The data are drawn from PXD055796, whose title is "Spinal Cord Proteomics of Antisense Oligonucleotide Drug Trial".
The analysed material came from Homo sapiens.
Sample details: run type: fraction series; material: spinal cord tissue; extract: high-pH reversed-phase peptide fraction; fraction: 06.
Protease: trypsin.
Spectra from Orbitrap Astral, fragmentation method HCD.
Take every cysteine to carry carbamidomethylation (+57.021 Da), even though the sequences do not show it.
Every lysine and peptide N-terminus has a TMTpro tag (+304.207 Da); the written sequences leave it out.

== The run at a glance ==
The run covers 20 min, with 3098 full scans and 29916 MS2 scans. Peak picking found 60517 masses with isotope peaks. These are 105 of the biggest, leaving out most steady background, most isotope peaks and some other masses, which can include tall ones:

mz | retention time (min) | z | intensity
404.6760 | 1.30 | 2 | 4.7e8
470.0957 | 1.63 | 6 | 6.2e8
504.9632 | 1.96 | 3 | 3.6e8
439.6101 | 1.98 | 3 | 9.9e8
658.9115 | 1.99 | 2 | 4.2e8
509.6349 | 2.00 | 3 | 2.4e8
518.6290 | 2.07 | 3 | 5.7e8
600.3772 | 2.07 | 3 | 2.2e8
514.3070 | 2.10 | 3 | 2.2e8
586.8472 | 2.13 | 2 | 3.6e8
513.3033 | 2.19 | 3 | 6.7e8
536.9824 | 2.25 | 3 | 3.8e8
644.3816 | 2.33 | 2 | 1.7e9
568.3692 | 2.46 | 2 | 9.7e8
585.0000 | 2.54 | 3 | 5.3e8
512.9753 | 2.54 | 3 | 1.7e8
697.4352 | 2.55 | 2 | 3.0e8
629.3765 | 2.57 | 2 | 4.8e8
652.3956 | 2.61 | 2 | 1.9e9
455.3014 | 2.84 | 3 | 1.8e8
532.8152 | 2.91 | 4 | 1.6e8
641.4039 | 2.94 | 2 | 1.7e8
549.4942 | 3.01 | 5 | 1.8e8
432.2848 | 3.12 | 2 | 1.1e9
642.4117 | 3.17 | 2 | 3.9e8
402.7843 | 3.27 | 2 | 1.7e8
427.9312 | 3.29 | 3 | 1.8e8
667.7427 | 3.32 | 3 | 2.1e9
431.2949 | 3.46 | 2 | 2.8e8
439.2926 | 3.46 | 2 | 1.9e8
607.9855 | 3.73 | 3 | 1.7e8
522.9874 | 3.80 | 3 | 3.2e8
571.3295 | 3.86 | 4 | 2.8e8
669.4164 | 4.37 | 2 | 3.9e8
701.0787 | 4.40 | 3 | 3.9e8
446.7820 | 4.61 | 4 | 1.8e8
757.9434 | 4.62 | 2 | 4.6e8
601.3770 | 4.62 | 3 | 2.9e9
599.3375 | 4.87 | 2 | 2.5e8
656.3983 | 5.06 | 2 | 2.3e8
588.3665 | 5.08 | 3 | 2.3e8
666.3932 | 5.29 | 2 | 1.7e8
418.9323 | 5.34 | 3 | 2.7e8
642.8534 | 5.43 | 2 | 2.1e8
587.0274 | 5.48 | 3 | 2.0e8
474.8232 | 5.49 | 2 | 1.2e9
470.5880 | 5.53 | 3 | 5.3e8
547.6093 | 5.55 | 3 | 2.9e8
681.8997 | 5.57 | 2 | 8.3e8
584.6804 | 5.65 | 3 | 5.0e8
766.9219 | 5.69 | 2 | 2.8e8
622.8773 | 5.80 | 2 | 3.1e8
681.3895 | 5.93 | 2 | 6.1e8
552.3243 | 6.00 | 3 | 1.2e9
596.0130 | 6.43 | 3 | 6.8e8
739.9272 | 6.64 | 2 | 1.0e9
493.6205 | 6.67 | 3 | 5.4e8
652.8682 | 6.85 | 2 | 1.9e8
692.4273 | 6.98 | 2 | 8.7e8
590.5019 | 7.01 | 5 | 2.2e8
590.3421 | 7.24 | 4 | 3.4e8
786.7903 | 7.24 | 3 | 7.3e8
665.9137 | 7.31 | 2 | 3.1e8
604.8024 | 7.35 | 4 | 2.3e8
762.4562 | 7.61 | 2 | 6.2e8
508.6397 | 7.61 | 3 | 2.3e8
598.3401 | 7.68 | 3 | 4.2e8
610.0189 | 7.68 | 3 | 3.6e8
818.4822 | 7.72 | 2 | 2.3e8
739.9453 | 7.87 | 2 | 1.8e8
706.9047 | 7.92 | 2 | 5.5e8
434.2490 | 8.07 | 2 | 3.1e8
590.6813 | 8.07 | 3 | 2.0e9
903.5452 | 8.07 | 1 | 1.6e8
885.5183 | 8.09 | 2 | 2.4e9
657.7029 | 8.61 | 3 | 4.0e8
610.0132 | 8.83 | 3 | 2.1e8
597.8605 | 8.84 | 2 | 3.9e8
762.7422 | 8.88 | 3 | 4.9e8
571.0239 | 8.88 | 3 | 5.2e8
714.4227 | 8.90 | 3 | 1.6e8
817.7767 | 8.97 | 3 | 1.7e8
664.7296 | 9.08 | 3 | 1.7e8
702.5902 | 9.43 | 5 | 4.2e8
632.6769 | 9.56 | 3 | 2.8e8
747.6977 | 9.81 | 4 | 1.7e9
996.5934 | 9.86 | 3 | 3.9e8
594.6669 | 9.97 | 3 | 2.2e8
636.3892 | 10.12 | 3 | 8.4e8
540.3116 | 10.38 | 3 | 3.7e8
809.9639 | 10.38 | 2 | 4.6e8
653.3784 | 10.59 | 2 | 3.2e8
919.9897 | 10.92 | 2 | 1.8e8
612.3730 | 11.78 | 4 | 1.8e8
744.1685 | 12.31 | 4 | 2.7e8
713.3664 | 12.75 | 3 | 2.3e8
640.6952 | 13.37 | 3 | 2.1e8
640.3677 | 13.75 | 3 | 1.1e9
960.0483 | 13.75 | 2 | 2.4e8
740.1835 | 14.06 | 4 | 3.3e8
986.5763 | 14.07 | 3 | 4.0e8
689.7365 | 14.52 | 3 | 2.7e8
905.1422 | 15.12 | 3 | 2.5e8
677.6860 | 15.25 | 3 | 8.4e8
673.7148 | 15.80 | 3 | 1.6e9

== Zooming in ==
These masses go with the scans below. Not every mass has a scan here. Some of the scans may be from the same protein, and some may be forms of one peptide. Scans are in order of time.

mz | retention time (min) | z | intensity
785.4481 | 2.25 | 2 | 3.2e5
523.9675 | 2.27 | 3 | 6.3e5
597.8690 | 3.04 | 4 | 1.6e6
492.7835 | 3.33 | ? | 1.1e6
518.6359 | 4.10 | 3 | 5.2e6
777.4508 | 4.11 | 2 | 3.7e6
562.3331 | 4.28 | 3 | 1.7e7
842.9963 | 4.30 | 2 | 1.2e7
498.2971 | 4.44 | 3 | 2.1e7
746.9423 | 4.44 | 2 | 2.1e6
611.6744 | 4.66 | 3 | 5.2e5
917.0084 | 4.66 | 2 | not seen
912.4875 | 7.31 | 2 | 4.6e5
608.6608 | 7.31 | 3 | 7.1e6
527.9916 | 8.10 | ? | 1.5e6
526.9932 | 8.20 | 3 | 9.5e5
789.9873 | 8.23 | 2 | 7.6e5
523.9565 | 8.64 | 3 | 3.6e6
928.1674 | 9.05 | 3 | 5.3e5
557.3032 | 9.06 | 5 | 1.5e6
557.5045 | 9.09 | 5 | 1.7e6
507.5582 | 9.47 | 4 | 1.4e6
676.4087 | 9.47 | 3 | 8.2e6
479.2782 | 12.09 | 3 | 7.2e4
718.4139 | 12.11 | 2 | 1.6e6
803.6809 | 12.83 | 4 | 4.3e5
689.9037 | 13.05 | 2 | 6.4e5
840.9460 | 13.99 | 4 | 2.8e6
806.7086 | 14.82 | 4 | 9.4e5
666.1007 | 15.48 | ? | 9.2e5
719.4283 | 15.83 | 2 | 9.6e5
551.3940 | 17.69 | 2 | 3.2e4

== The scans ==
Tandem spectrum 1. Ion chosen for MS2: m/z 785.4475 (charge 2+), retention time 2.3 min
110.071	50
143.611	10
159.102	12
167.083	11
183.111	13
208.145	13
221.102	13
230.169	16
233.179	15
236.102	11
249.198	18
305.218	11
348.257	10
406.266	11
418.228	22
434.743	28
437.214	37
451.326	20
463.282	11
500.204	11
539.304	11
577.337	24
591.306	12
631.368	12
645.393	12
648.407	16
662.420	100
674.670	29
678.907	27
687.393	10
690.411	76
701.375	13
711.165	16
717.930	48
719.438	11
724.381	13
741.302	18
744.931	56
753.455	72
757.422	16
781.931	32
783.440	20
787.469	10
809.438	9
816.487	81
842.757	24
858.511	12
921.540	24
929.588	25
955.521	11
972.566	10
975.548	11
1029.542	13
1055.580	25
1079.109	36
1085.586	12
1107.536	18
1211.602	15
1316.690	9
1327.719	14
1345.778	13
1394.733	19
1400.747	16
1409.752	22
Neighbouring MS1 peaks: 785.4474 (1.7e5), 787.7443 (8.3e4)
Sequences that fit:
* TGNLPANM[Oxidation]K 90%
Protein: Receptor-type tyrosine-protein phosphatase alpha (PTPRA, P18433) (or a close relative)
Ion assignments: 451.326 = y1, 783.440 = y4, 406.266 = b1, 463.282 = b2, 577.337 = b3, 690.411 = b4, 787.469 = b5, 858.511 = b6, 972.566 = b7, 648.407 = y3-CH4SO, 719.438 = y4-CH4SO, 929.588 = y6-CH4SO, 955.521 = b7-NH3, 662.420 = a4, 753.455 = precursor-CH4SO(2+), 305.218 = tag ion

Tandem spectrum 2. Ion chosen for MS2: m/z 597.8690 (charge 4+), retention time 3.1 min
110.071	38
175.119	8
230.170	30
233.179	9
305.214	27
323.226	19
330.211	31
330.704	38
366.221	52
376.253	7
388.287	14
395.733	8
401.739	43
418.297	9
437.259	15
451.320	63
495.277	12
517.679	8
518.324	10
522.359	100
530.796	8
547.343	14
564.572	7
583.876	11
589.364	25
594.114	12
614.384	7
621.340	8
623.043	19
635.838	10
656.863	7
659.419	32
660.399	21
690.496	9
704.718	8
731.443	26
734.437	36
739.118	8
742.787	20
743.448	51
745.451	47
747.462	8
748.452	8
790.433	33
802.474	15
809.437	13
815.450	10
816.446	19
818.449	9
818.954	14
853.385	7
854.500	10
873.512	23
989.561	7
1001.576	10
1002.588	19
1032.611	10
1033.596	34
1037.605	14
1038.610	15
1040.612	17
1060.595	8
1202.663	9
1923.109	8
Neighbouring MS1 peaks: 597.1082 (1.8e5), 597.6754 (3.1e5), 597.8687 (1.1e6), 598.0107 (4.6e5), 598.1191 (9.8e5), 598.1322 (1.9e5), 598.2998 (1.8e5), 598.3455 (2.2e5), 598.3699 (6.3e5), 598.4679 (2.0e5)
Sequences that fit:
* LEAGDKKPDAK 99%
Protein: NADH dehydrogenase [ubiquinone] iron-sulfur protein 3, mitochondrial (NDUFS3, O75489)
Ion assignments: 451.320 = y1, 522.359 = y2, 734.437 = y4, 583.876 = y5(2+), 418.297 = b1, 547.343 = b2, 790.433 = b5, 623.043 = b9(3+), 305.214 = tag ion

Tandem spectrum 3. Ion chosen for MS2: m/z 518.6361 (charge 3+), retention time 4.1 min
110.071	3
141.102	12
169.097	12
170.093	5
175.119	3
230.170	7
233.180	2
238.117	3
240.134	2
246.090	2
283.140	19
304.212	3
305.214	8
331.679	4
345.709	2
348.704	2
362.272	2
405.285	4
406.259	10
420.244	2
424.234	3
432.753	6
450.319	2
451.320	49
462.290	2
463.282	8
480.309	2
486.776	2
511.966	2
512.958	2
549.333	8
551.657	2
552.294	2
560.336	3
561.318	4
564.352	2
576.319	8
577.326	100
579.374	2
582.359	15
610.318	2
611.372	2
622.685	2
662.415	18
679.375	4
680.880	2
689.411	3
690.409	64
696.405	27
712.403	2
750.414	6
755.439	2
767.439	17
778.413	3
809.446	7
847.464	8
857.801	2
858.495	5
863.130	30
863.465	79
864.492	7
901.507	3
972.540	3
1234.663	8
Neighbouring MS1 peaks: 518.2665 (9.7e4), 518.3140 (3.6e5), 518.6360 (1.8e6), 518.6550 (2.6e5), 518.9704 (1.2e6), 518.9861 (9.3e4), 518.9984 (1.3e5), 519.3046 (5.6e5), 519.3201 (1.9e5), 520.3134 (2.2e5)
Relative to scan 1, the neutral mass is about 15.99 Da lighter. Shared peaks include scan 1's b1, b2, b3, b4, b6 and y1. Shifted by that mass: that scan's y4 to 767.439.
Sequences that fit:
* TGNLPANMK 99%
Protein: Receptor-type tyrosine-protein phosphatase alpha (PTPRA, P18433) (or a close relative)
Ion assignments: 451.320 = y1, 582.359 = y2, 696.405 = y3, 348.704 = y3(2+), 767.439 = y4, 864.492 = y5, 432.753 = y5(2+), 406.259 = b1, 463.282 = b2, 577.326 = b3, 690.409 = b4, 858.495 = b6, 972.540 = b7, 564.352 = y2-H2O, 679.375 = y3-NH3, 750.414 = y4-NH3, 847.464 = y5-NH3, 424.234 = y5-NH3(2+), 549.333 = a3, 662.415 = a4, 512.958 = precursor-NH3(3+), 141.102 = int. PA-CO, 169.097 = int. PA, 246.090 = int. NM, 283.140 = int. PAN, 305.214 = tag ion

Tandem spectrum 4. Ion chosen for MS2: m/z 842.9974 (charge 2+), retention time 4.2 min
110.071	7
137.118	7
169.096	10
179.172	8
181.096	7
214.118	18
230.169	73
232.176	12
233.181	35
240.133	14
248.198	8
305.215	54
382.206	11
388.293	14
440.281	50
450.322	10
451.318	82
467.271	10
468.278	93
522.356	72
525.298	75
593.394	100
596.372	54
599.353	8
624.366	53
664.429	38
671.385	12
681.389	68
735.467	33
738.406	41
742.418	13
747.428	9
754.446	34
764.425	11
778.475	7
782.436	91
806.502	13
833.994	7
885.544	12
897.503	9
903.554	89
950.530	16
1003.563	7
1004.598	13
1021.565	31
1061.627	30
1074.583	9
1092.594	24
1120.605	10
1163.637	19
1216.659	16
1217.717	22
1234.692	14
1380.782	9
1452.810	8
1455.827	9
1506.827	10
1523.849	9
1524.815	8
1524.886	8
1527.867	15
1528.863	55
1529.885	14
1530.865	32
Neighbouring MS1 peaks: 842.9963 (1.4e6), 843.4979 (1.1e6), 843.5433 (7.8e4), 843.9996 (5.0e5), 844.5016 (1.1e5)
Sequences that fit:
* YGVGTPAAAAAK 99%
Protein: a variant or close relative of Elastin (ELN, P15502)
Ion assignments: 451.318 = y1, 522.356 = y2, 593.394 = y3, 664.429 = y4, 735.467 = y5, 806.502 = y6, 903.554 = y7, 1004.598 = y8, 1061.627 = y9, 1217.717 = y11, 468.278 = b1, 525.298 = b2, 624.366 = b3, 681.389 = b4, 782.436 = b5, 950.530 = b7, 1021.565 = b8, 1092.594 = b9, 1163.637 = b10, 764.425 = b5-H2O, 1074.583 = b9-H2O, 1216.659 = b11-H2O, 440.281 = a1, 596.372 = a3, 754.446 = a5, 833.994 = precursor-H2O(2+), 169.096 = int. PA, 214.118 = int. GVG, 240.133 = int. PAA, 382.206 = int. PAAAA, 305.215 = tag ion

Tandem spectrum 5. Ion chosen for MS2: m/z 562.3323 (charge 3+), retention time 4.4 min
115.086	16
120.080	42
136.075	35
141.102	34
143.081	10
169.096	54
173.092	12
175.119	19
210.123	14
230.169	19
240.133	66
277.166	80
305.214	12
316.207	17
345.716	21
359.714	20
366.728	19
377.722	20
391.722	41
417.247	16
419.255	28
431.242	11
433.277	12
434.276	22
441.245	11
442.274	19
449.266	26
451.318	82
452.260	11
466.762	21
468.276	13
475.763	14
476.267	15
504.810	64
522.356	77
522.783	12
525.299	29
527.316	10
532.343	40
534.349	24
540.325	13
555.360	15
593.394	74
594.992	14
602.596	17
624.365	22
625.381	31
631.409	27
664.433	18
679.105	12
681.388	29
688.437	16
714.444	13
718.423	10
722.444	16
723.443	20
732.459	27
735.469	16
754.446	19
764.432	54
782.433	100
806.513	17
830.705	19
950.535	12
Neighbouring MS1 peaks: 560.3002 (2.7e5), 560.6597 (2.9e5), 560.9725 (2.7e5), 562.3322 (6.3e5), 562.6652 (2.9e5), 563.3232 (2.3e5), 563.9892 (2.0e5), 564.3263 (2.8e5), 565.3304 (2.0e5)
Same neutral mass as scan 4, at another charge and at about the same time. Shared peaks include scan 4's b5, b7, y1, y2, y3, y4, y5 and y6.
Sequences that fit:
* YGVGTPAAAAAK 99%
Protein: a variant or close relative of Elastin (ELN, P15502)
Ion assignments: 451.318 = y1, 522.356 = y2, 593.394 = y3, 664.433 = y4, 735.469 = y5, 806.513 = y6, 468.276 = b1, 525.299 = b2, 624.365 = b3, 681.388 = b4, 782.433 = b5, 950.535 = b7, 764.432 = b5-H2O, 754.446 = a5, 240.133 = int. PAA, 136.075 = imm Y, 305.214 = tag ion

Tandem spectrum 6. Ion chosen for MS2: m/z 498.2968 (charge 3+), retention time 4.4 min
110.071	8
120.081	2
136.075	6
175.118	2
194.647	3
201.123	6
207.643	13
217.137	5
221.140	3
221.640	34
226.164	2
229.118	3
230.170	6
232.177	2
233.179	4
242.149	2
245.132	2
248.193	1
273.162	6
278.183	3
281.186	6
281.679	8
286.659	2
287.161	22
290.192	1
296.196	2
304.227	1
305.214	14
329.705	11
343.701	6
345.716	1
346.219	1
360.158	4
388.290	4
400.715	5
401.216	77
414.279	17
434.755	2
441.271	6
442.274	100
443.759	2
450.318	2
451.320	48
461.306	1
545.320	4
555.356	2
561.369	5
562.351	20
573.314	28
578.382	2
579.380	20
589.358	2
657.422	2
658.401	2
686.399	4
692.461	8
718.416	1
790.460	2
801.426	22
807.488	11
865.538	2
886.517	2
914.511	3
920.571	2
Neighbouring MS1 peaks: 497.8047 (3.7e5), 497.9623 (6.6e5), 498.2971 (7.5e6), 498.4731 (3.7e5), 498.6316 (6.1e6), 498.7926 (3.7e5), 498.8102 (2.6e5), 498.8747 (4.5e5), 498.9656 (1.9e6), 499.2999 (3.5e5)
Sequences that fit:
* HMLDLQK 99%
Protein: Endophilin-B2 (SH3GLB2, Q9NR46)
Ion assignments: 451.320 = y1, 226.164 = y1(2+), 579.380 = y2, 290.192 = y2(2+), 692.461 = y3, 807.488 = y4, 920.571 = y5, 442.274 = b1, 221.640 = b1(2+), 573.314 = b2, 287.161 = b2(2+), 686.399 = b3, 343.701 = b3(2+), 801.426 = b4, 401.216 = b4(2+), 914.511 = b5, 561.369 = y2-H2O, 562.351 = y2-NH3, 281.679 = y2-NH3(2+), 790.460 = y4-NH3, 414.279 = a1, 545.320 = a2, 658.401 = a3, 886.517 = a5, 201.123 = int. LD-CO, 217.137 = int. ML-CO, 229.118 = int. LD, 242.149 = int. LQ, 245.132 = int. ML, 360.158 = int. MLD, 110.071 = imm H, 305.214 = tag ion

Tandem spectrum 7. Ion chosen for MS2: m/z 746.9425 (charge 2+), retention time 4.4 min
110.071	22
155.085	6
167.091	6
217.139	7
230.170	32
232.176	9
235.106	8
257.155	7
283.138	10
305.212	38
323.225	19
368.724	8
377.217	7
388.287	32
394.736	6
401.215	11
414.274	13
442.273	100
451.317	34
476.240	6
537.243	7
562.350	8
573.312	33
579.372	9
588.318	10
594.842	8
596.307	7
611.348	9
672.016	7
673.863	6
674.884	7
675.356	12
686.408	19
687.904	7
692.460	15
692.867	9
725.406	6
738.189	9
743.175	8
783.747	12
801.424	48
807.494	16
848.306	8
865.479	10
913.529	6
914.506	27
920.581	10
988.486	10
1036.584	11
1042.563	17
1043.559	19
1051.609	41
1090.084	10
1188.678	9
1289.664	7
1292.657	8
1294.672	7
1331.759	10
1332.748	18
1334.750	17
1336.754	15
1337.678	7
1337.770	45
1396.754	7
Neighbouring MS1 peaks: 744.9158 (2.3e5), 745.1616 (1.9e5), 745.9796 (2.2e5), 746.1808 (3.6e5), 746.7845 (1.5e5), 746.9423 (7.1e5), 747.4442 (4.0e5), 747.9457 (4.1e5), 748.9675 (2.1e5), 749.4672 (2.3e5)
The same neutral mass as scan 6, at another charge and at about the same time. The peaks in common include scan 6's b4, b4(2+), b5, y1, y2, y3, y4 and y5.
Sequences that fit:
* HMLDLQK 99%
Protein: Endophilin-B2 (SH3GLB2, Q9NR46)
Ion assignments: 451.317 = y1, 579.372 = y2, 692.460 = y3, 807.494 = y4, 920.581 = y5, 1051.609 = y6, 442.273 = b1, 573.312 = b2, 801.424 = b4, 401.215 = b4(2+), 914.506 = b5, 1042.563 = b6, 562.350 = y2-NH3, 414.274 = a1, 110.071 = imm H, 305.212 = tag ion, 1043.559 = b6+i

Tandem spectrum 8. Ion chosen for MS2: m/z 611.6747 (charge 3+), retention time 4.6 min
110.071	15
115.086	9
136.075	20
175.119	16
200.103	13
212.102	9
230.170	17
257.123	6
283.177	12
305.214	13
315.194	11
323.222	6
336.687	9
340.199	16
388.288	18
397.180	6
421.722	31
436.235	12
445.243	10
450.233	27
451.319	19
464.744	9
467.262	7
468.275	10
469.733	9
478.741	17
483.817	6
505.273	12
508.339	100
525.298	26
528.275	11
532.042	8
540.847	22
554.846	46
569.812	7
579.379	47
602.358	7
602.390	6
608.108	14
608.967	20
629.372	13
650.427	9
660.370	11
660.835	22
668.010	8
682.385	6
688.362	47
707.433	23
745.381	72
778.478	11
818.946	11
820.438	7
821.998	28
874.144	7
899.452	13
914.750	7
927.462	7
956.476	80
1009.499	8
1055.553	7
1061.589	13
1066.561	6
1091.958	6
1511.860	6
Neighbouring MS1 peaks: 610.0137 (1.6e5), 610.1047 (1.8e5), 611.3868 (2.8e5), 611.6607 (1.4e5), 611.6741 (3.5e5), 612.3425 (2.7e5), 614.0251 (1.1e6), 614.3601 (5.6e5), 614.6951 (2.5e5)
Sequences that fit:
* YGYGPGGVAGAAGK 99%
Protein: Elastin (ELN, P15502)
Ion assignments: 451.319 = y1, 508.339 = y2, 579.379 = y3, 650.427 = y4, 707.433 = y5, 778.478 = y6, 468.275 = b1, 525.298 = b2, 688.362 = b3, 745.381 = b4, 899.452 = b6, 956.476 = b7, 1055.553 = b8, 660.370 = a3, 200.103 = int. AGA, 212.102 = int. GPG, 257.123 = int. GAAG, 136.075 = imm Y, 305.214 = tag ion

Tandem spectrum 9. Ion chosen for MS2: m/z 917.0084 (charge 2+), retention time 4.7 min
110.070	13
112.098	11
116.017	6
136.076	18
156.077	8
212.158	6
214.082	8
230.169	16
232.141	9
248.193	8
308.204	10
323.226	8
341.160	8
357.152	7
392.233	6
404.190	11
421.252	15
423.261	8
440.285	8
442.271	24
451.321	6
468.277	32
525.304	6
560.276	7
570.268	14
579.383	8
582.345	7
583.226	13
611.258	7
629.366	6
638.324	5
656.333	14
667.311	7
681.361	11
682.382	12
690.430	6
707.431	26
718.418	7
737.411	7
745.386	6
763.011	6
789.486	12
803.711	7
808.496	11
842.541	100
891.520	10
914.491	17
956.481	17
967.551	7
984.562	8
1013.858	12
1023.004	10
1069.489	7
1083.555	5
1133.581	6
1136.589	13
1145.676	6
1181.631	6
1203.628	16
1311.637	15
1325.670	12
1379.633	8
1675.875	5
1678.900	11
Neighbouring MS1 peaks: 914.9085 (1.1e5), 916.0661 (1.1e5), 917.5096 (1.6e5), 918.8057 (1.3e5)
Same neutral mass as scan 8, at another charge and at about the same time. Shared peaks include scan 8's b1, b2, b4, b7, y1, y3 and y5.
Sequences that fit:
* YGYGPGGVAGAAGK 99%
Protein: Elastin (ELN, P15502)
Ion assignments: 451.321 = y1, 579.383 = y3, 707.431 = y5, 1145.676 = y11, 468.277 = b1, 525.304 = b2, 745.386 = b4, 956.481 = b7, 1325.670 = b12, 440.285 = a1, 136.076 = imm Y

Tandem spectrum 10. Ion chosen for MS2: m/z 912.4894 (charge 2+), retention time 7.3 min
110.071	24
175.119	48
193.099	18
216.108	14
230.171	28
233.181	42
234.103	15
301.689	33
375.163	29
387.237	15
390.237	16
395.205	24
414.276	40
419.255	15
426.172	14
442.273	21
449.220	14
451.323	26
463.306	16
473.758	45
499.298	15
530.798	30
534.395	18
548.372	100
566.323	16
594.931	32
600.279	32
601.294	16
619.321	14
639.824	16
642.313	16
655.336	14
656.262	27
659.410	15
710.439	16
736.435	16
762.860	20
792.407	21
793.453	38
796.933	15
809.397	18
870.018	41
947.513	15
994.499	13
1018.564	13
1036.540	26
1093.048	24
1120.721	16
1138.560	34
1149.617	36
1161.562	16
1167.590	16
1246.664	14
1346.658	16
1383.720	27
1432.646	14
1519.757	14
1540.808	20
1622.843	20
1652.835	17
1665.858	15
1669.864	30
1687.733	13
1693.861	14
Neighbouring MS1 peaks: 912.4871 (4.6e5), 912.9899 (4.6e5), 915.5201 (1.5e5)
Sequences that fit:
* HGGNYLLFNLSER 90%
Protein: Tensin-1 (TNS1, Q9HBL0)
Ion assignments: 175.119 = y1, 442.273 = b1, 499.298 = b2, 473.758 = b6(2+), 601.294 = y5-NH3, 414.276 = a1, 110.071 = imm H

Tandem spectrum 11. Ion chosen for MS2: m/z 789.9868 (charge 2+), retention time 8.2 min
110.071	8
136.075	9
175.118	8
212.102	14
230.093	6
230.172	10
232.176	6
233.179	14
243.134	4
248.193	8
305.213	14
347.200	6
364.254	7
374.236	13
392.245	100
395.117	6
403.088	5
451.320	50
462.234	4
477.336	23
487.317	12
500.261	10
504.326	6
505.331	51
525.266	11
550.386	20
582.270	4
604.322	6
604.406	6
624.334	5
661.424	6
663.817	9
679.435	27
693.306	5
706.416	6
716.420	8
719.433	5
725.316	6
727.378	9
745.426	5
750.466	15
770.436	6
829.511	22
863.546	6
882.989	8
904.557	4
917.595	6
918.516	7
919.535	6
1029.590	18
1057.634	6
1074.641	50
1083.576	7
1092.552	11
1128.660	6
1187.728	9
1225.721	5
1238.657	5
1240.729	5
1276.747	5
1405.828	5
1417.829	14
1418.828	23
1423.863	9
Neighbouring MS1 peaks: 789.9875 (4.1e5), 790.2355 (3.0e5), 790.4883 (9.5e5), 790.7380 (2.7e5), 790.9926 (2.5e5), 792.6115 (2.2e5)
Sequences that fit:
* SIPNLAEVK 99%
Protein: Protein deacetylase HDAC6 (HDAC6, Q9UBN7)
Ion assignments: 451.320 = y1, 550.386 = y2, 679.435 = y3, 750.466 = y4, 863.546 = y5, 1074.641 = y7, 1187.728 = y8, 392.245 = b1, 505.331 = b2, 716.420 = b4, 829.511 = b5, 1029.590 = b7, 1128.660 = b8, 661.424 = y3-H2O, 1057.634 = y7-NH3, 487.317 = b2-H2O, 364.254 = a1, 477.336 = a2, 212.102 = int. PN, 525.266 = int. PNLAE, 624.334 = int. PNLAEV, 305.213 = tag ion

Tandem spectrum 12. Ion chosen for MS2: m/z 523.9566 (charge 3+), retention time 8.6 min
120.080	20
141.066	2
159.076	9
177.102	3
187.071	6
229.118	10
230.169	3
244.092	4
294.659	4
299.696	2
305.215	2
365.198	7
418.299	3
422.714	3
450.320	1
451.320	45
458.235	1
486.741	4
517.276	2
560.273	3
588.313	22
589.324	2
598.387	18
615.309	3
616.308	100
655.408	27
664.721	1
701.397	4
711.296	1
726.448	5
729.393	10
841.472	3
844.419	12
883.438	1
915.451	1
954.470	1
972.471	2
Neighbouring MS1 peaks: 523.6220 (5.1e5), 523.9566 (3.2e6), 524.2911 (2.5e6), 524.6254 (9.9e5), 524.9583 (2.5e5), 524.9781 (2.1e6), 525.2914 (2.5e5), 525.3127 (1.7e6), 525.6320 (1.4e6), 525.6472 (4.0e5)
Sequences that fit: unassigned

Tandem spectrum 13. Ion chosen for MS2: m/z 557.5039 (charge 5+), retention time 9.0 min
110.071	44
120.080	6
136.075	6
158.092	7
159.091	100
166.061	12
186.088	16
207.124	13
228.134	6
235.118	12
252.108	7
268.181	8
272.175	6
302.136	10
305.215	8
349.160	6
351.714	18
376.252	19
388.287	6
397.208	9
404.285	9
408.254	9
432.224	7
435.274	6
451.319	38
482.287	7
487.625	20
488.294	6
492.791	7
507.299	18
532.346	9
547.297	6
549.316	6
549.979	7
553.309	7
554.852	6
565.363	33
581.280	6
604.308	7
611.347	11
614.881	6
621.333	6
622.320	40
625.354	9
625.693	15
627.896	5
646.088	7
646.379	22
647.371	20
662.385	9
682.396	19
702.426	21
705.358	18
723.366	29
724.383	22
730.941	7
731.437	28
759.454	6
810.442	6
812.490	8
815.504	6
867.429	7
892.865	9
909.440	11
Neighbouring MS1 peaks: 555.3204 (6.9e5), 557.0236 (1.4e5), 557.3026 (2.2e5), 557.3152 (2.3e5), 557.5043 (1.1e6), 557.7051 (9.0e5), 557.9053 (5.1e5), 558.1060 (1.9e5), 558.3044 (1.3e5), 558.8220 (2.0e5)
Sequences that fit:
* AMDTWLNADPHNVVVLHNK with an M+1 precursor 98%
Protein: Tensin-1 (TNS1, Q9HBL0)
Ion assignments: 451.319 = y1, 565.363 = y2, 702.426 = y3, 351.714 = y3(2+), 815.504 = y4, 408.254 = y4(2+), 730.941 = y10(2+), 487.625 = y10(3+), 625.354 = y14(3+), 376.252 = b1, 507.299 = b2, 622.320 = b3, 723.366 = b4, 909.440 = b5, 604.308 = b3-H2O, 705.358 = b4-H2O, 158.092 = int. NA-CO, 186.088 = int. NA, 207.124 = int. PH-CO, 228.134 = int. LN, 235.118 = int. PH, 252.108 = int. HN, 349.160 = int. PHN, 547.297 = int. PHNVV, 110.071 = imm H, 159.091 = imm W, 305.215 = tag ion, 625.693 = y14(3+)+i, 731.437 = y10(2+)+i

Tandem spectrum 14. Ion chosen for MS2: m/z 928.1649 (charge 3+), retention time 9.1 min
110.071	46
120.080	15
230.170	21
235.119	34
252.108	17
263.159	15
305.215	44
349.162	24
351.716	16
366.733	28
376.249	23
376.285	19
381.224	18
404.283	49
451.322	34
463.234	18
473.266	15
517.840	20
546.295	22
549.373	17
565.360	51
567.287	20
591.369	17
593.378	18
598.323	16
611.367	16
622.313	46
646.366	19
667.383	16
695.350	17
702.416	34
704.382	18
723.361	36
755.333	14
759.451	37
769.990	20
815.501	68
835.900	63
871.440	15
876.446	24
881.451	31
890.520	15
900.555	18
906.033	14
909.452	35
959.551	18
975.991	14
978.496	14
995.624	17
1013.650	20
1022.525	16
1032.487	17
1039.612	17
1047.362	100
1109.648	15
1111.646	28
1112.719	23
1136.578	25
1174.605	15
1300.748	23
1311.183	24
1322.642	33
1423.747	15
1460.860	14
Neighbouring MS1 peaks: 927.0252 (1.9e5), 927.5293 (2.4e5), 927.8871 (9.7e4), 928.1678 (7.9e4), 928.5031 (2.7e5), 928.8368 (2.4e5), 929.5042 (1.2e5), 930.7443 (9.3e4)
Sequences that fit:
* AMDTWLNADPHNVVVLHNK 99%
Protein: Tensin-1 (TNS1, Q9HBL0)
Ion assignments: 451.322 = y1, 565.360 = y2, 702.416 = y3, 351.716 = y3(2+), 815.501 = y4, 1013.650 = y6, 1112.719 = y7, 1460.860 = y10, 376.249 = b1, 622.313 = b3, 723.361 = b4, 909.452 = b5, 1022.525 = b6, 1136.578 = b7, 1322.642 = b9, 835.900 = b12(2+), 876.446 = b13-H2O(2+), 975.991 = b15-NH3(2+), 881.451 = a5, 349.162 = int. PHN, 646.366 = int. PHNVVV, 110.071 = imm H, 305.215 = tag ion

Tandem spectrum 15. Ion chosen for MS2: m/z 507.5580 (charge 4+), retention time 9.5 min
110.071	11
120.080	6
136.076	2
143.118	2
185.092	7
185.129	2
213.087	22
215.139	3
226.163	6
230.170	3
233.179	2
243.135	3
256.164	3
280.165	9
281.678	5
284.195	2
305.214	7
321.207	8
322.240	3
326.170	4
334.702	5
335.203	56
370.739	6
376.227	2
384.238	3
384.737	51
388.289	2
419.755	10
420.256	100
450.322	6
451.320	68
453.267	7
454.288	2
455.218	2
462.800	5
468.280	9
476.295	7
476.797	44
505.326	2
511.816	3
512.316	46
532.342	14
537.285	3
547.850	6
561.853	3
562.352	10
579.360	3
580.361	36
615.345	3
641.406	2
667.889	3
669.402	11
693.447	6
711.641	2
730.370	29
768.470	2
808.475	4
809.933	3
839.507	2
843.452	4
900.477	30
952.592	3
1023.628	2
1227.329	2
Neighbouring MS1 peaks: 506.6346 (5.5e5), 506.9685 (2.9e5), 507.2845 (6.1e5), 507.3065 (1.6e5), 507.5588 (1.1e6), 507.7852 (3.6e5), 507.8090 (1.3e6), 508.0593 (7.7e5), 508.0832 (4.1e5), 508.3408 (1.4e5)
Sequences that fit:
* LNHVAIAVPDLEK 99%
Protein: Methylmalonyl-CoA epimerase, mitochondrial (MCEE, Q96PE7)
Ion assignments: 451.320 = y1, 226.163 = y1(2+), 580.361 = y2, 693.447 = y3, 808.475 = y4, 453.267 = y5(2+), 532.342 = b2, 669.402 = b3, 335.203 = b3(2+), 768.470 = b4, 384.737 = b4(2+), 839.507 = b5, 420.256 = b5(2+), 952.592 = b6, 476.797 = b6(2+), 1023.628 = b7, 512.316 = b7(2+), 561.853 = b8(2+), 667.889 = b10(2+), 562.352 = y2-H2O, 281.678 = y2-H2O(2+), 376.227 = b4-NH3(2+), 468.280 = b6-NH3(2+), 641.406 = a3, 185.092 = int. PD-CO, 185.129 = int. AI, 213.087 = int. PD, 215.139 = int. LE-CO, 243.135 = int. LE, 256.164 = int. AIA, 284.195 = int. VAI, 326.170 = int. PDL, 110.071 = imm H, 305.214 = tag ion

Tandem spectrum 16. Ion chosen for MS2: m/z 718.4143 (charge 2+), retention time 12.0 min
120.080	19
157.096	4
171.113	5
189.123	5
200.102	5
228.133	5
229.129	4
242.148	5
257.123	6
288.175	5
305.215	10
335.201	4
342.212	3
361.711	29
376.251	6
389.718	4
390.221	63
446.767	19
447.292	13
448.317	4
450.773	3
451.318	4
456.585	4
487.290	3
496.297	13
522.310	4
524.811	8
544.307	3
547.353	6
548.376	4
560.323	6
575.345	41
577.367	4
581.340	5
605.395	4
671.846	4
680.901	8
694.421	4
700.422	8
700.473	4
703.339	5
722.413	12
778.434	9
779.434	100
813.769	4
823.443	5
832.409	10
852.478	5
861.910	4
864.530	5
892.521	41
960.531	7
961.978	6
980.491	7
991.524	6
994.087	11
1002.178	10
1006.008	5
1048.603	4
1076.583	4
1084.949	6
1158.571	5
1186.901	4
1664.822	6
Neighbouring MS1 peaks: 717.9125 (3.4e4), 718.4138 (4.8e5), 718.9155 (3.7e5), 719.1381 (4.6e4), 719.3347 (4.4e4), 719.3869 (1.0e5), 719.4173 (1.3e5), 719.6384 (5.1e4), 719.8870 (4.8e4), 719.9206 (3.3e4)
Sequences that fit:
* AAQFGLVGAAGLG 99%
Protein: Elastin (ELN, P15502)
Ion assignments: 189.123 = y2, 544.307 = y7, 376.251 = b1, 575.345 = b3, 722.413 = b4, 779.434 = b5, 892.521 = b6, 1048.603 = b8, 171.113 = y2-H2O, 228.133 = y3-H2O, 547.353 = a3, 694.421 = a4, 200.102 = int. GAA, 242.148 = int. AGL, 257.123 = int. GAAG, 120.080 = imm F, 305.215 = tag ion

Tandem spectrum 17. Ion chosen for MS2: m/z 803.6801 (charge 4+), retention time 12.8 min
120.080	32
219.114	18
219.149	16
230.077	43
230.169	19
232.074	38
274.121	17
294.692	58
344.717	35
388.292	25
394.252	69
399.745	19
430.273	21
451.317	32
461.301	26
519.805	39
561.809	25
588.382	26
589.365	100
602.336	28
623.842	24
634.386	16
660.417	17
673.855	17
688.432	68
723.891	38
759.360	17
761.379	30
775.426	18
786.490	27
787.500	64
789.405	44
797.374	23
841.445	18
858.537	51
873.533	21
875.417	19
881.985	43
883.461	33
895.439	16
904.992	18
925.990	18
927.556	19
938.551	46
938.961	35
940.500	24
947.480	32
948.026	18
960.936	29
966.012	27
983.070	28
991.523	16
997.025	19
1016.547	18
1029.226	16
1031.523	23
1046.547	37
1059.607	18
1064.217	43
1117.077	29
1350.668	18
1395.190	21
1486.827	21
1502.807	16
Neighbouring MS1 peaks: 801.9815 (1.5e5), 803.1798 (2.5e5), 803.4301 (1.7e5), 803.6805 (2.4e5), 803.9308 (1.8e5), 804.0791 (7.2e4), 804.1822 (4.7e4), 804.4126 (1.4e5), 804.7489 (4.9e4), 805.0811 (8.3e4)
Sequences that fit:
* GVQVVACLSVN[Deamidated]DAFVTGEWGRAHK with an M+2 precursor 80%
* another sequence or form 20%
Protein: Peroxiredoxin-5, mitochondrial (PRDX5, P30044), if the peptide is right
Ion assignments: 451.317 = y1, 588.382 = y2, 294.692 = y2(2+), 841.445 = y20(3+), 461.301 = b2, 589.365 = b3, 688.432 = b4, 787.500 = b5, 858.537 = b6, 399.745 = y4-NH3(2+), 1031.523 = y16-NH3(2+), 120.080 = imm F

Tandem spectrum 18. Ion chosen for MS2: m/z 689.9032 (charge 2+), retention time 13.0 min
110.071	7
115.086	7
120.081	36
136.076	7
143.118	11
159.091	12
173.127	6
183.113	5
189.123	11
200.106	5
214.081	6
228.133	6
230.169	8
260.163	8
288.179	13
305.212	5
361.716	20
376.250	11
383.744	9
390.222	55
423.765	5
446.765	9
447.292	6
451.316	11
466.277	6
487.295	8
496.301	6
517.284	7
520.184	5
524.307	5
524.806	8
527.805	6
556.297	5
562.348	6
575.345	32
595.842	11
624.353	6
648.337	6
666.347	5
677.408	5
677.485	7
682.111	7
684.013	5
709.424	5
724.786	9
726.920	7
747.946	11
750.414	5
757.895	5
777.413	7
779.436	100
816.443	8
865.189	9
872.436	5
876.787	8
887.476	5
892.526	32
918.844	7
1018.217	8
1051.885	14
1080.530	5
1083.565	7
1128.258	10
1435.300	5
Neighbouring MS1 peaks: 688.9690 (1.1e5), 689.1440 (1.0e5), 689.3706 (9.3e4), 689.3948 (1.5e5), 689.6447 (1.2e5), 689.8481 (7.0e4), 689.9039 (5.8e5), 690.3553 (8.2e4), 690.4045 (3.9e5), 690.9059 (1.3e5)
Compared with scan 16, the neutral mass is about 57.02 Da lighter. Recurring here: scan 16's b1, b3, b5 and b6. Shifted by that mass: that scan's y7 to 487.295 (y6 here).
Sequences that fit:
* AAQFGLVGAAGL 99%
Protein: Elastin (ELN, P15502)
Ion assignments: 189.123 = y2, 260.163 = y3, 487.295 = y6, 376.250 = b1, 447.292 = b2, 575.345 = b3, 779.436 = b5, 892.526 = b6, 228.133 = int. VGA, 120.081 = imm F

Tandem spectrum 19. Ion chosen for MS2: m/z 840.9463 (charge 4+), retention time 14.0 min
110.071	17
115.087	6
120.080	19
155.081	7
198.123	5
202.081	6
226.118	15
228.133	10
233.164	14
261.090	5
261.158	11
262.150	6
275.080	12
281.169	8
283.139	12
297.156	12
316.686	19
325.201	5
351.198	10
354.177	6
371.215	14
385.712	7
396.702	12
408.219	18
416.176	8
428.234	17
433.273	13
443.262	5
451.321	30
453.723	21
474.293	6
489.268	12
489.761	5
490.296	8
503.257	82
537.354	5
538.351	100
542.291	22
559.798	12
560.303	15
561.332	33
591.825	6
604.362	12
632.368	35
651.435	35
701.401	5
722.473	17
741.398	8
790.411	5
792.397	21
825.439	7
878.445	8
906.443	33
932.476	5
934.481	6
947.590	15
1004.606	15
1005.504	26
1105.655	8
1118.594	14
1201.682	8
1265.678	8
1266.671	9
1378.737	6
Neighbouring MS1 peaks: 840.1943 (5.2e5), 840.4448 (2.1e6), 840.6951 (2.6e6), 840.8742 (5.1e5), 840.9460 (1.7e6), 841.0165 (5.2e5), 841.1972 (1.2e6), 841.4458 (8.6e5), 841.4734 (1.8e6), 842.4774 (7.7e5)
Sequences that fit:
* QGAACNVLFVNSVDM[Oxidation]ESLTGPQAISK 90%
Protein: Tensin-1 (TNS1, Q9HBL0)
Ion assignments: 451.321 = y1, 538.351 = y2, 651.435 = y3, 722.473 = y4, 947.590 = y6, 474.293 = y6(2+), 1004.606 = y7, 1105.655 = y8, 433.273 = b1, 490.296 = b2, 561.332 = b3, 632.368 = b4, 792.397 = b5, 906.443 = b6, 1005.504 = b7, 1118.594 = b8, 878.445 = a6, 155.081 = int. GP, 198.123 = int. PQ-CO, 202.081 = int. NS, 226.118 = int. PQ, 233.164 = int. LF-CO, 261.158 = int. LF, 275.080 = int. CN, 283.139 = int. GPQ, 297.156 = int. PQA, 354.177 = int. GPQA, 416.176 = int. NSVD, 120.080 = imm F

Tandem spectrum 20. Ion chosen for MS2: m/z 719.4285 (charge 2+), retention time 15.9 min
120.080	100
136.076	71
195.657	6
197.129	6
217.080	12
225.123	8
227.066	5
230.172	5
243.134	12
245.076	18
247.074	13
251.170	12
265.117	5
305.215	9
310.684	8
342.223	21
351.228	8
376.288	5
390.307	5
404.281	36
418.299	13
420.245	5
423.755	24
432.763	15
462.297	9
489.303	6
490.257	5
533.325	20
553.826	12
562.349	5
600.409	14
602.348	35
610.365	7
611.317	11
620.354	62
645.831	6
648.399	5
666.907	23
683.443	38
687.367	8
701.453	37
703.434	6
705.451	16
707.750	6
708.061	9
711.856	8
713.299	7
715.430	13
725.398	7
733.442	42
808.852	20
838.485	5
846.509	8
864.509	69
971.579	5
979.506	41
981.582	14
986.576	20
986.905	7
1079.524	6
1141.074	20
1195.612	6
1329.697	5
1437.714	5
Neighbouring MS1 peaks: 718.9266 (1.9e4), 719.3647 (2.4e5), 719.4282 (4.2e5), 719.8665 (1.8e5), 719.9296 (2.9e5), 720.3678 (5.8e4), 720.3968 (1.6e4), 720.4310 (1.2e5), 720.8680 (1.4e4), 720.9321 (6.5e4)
Sequences that fit:
* VPVTYLELLS 60%
* another sequence or form 40%
Protein: Endophilin-B2 (SH3GLB2, Q9NR46), if the peptide is right
Ion assignments: 404.281 = b1, 600.409 = b3, 701.453 = b4, 864.509 = b5, 683.443 = b4-H2O, 846.509 = b5-H2O, 376.288 = a1, 136.076 = imm Y, 305.215 = tag ion

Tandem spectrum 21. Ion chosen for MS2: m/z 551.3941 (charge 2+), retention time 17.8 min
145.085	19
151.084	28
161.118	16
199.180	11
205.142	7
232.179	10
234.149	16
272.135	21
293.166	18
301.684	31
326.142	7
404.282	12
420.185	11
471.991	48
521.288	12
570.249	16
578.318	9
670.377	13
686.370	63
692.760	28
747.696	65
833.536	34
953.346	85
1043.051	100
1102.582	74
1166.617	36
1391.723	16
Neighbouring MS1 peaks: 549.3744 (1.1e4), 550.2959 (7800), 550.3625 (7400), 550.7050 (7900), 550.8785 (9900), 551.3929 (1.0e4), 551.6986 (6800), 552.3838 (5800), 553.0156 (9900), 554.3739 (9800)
Sequences that fit: no reliable match

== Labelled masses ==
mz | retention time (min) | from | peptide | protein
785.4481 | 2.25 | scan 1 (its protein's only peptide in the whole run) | TGNLPANM[Oxidation]K | PTPRA (or a close relative) (rests on one peptide)
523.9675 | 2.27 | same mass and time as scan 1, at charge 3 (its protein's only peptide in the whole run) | TGNLPANM[Oxidation]K | PTPRA (or a close relative) (rests on one peptide)
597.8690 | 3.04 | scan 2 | LEAGDKKPDAK | NDUFS3
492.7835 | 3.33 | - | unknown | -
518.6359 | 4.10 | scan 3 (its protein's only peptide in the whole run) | TGNLPANMK | PTPRA (or a close relative) (rests on one peptide)
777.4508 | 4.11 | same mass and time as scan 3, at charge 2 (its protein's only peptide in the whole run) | TGNLPANMK | PTPRA (or a close relative) (rests on one peptide)
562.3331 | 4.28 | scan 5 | YGVGTPAAAAAK | a variant or close relative of ELN
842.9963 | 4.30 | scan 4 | YGVGTPAAAAAK | a variant or close relative of ELN
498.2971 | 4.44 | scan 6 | HMLDLQK | SH3GLB2
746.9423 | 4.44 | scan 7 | HMLDLQK | SH3GLB2
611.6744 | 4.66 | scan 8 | YGYGPGGVAGAAGK | ELN
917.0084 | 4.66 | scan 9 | YGYGPGGVAGAAGK | ELN
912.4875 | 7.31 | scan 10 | HGGNYLLFNLSER | TNS1
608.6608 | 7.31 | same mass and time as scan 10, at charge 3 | HGGNYLLFNLSER | TNS1
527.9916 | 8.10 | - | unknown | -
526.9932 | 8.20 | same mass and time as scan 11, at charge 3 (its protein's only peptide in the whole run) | SIPNLAEVK | HDAC6 (rests on one peptide)
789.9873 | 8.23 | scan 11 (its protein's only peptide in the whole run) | SIPNLAEVK | HDAC6 (rests on one peptide)
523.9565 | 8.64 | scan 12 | unknown | -
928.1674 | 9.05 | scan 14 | AMDTWLNADPHNVVVLHNK | TNS1
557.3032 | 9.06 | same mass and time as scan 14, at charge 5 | AMDTWLNADPHNVVVLHNK | TNS1
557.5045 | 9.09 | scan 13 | AMDTWLNADPHNVVVLHNK with an M+1 precursor | TNS1
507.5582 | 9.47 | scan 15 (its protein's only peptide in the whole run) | LNHVAIAVPDLEK | MCEE (rests on one peptide)
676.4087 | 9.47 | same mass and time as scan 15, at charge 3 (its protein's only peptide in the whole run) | LNHVAIAVPDLEK | MCEE (rests on one peptide)
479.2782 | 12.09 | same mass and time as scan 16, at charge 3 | AAQFGLVGAAGLG | ELN
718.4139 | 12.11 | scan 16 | AAQFGLVGAAGLG | ELN
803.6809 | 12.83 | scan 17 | GVQVVACLSVN[Deamidated]DAFVTGEWGRAHK with an M+2 precursor (uncertain) | PRDX5, if the peptide is right
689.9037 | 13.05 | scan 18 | AAQFGLVGAAGL | ELN
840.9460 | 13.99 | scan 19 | QGAACNVLFVNSVDM[Oxidation]ESLTGPQAISK | TNS1
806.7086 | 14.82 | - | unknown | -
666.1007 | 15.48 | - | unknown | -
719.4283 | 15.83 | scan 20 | VPVTYLELLS (uncertain) | SH3GLB2, if the peptide is right
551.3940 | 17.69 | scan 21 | unknown | -

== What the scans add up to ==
- Scans 4, 5, 8, 9, 16 and 18: 4 peptides of Elastin (ELN, P15502) or of its close relatives.
- Scans 10, 13, 14 and 19: 3 peptides of Tensin-1 (TNS1, Q9HBL0). These scans cover residues 176-188, 221-239 and 1699-1724 of its 1839 residues.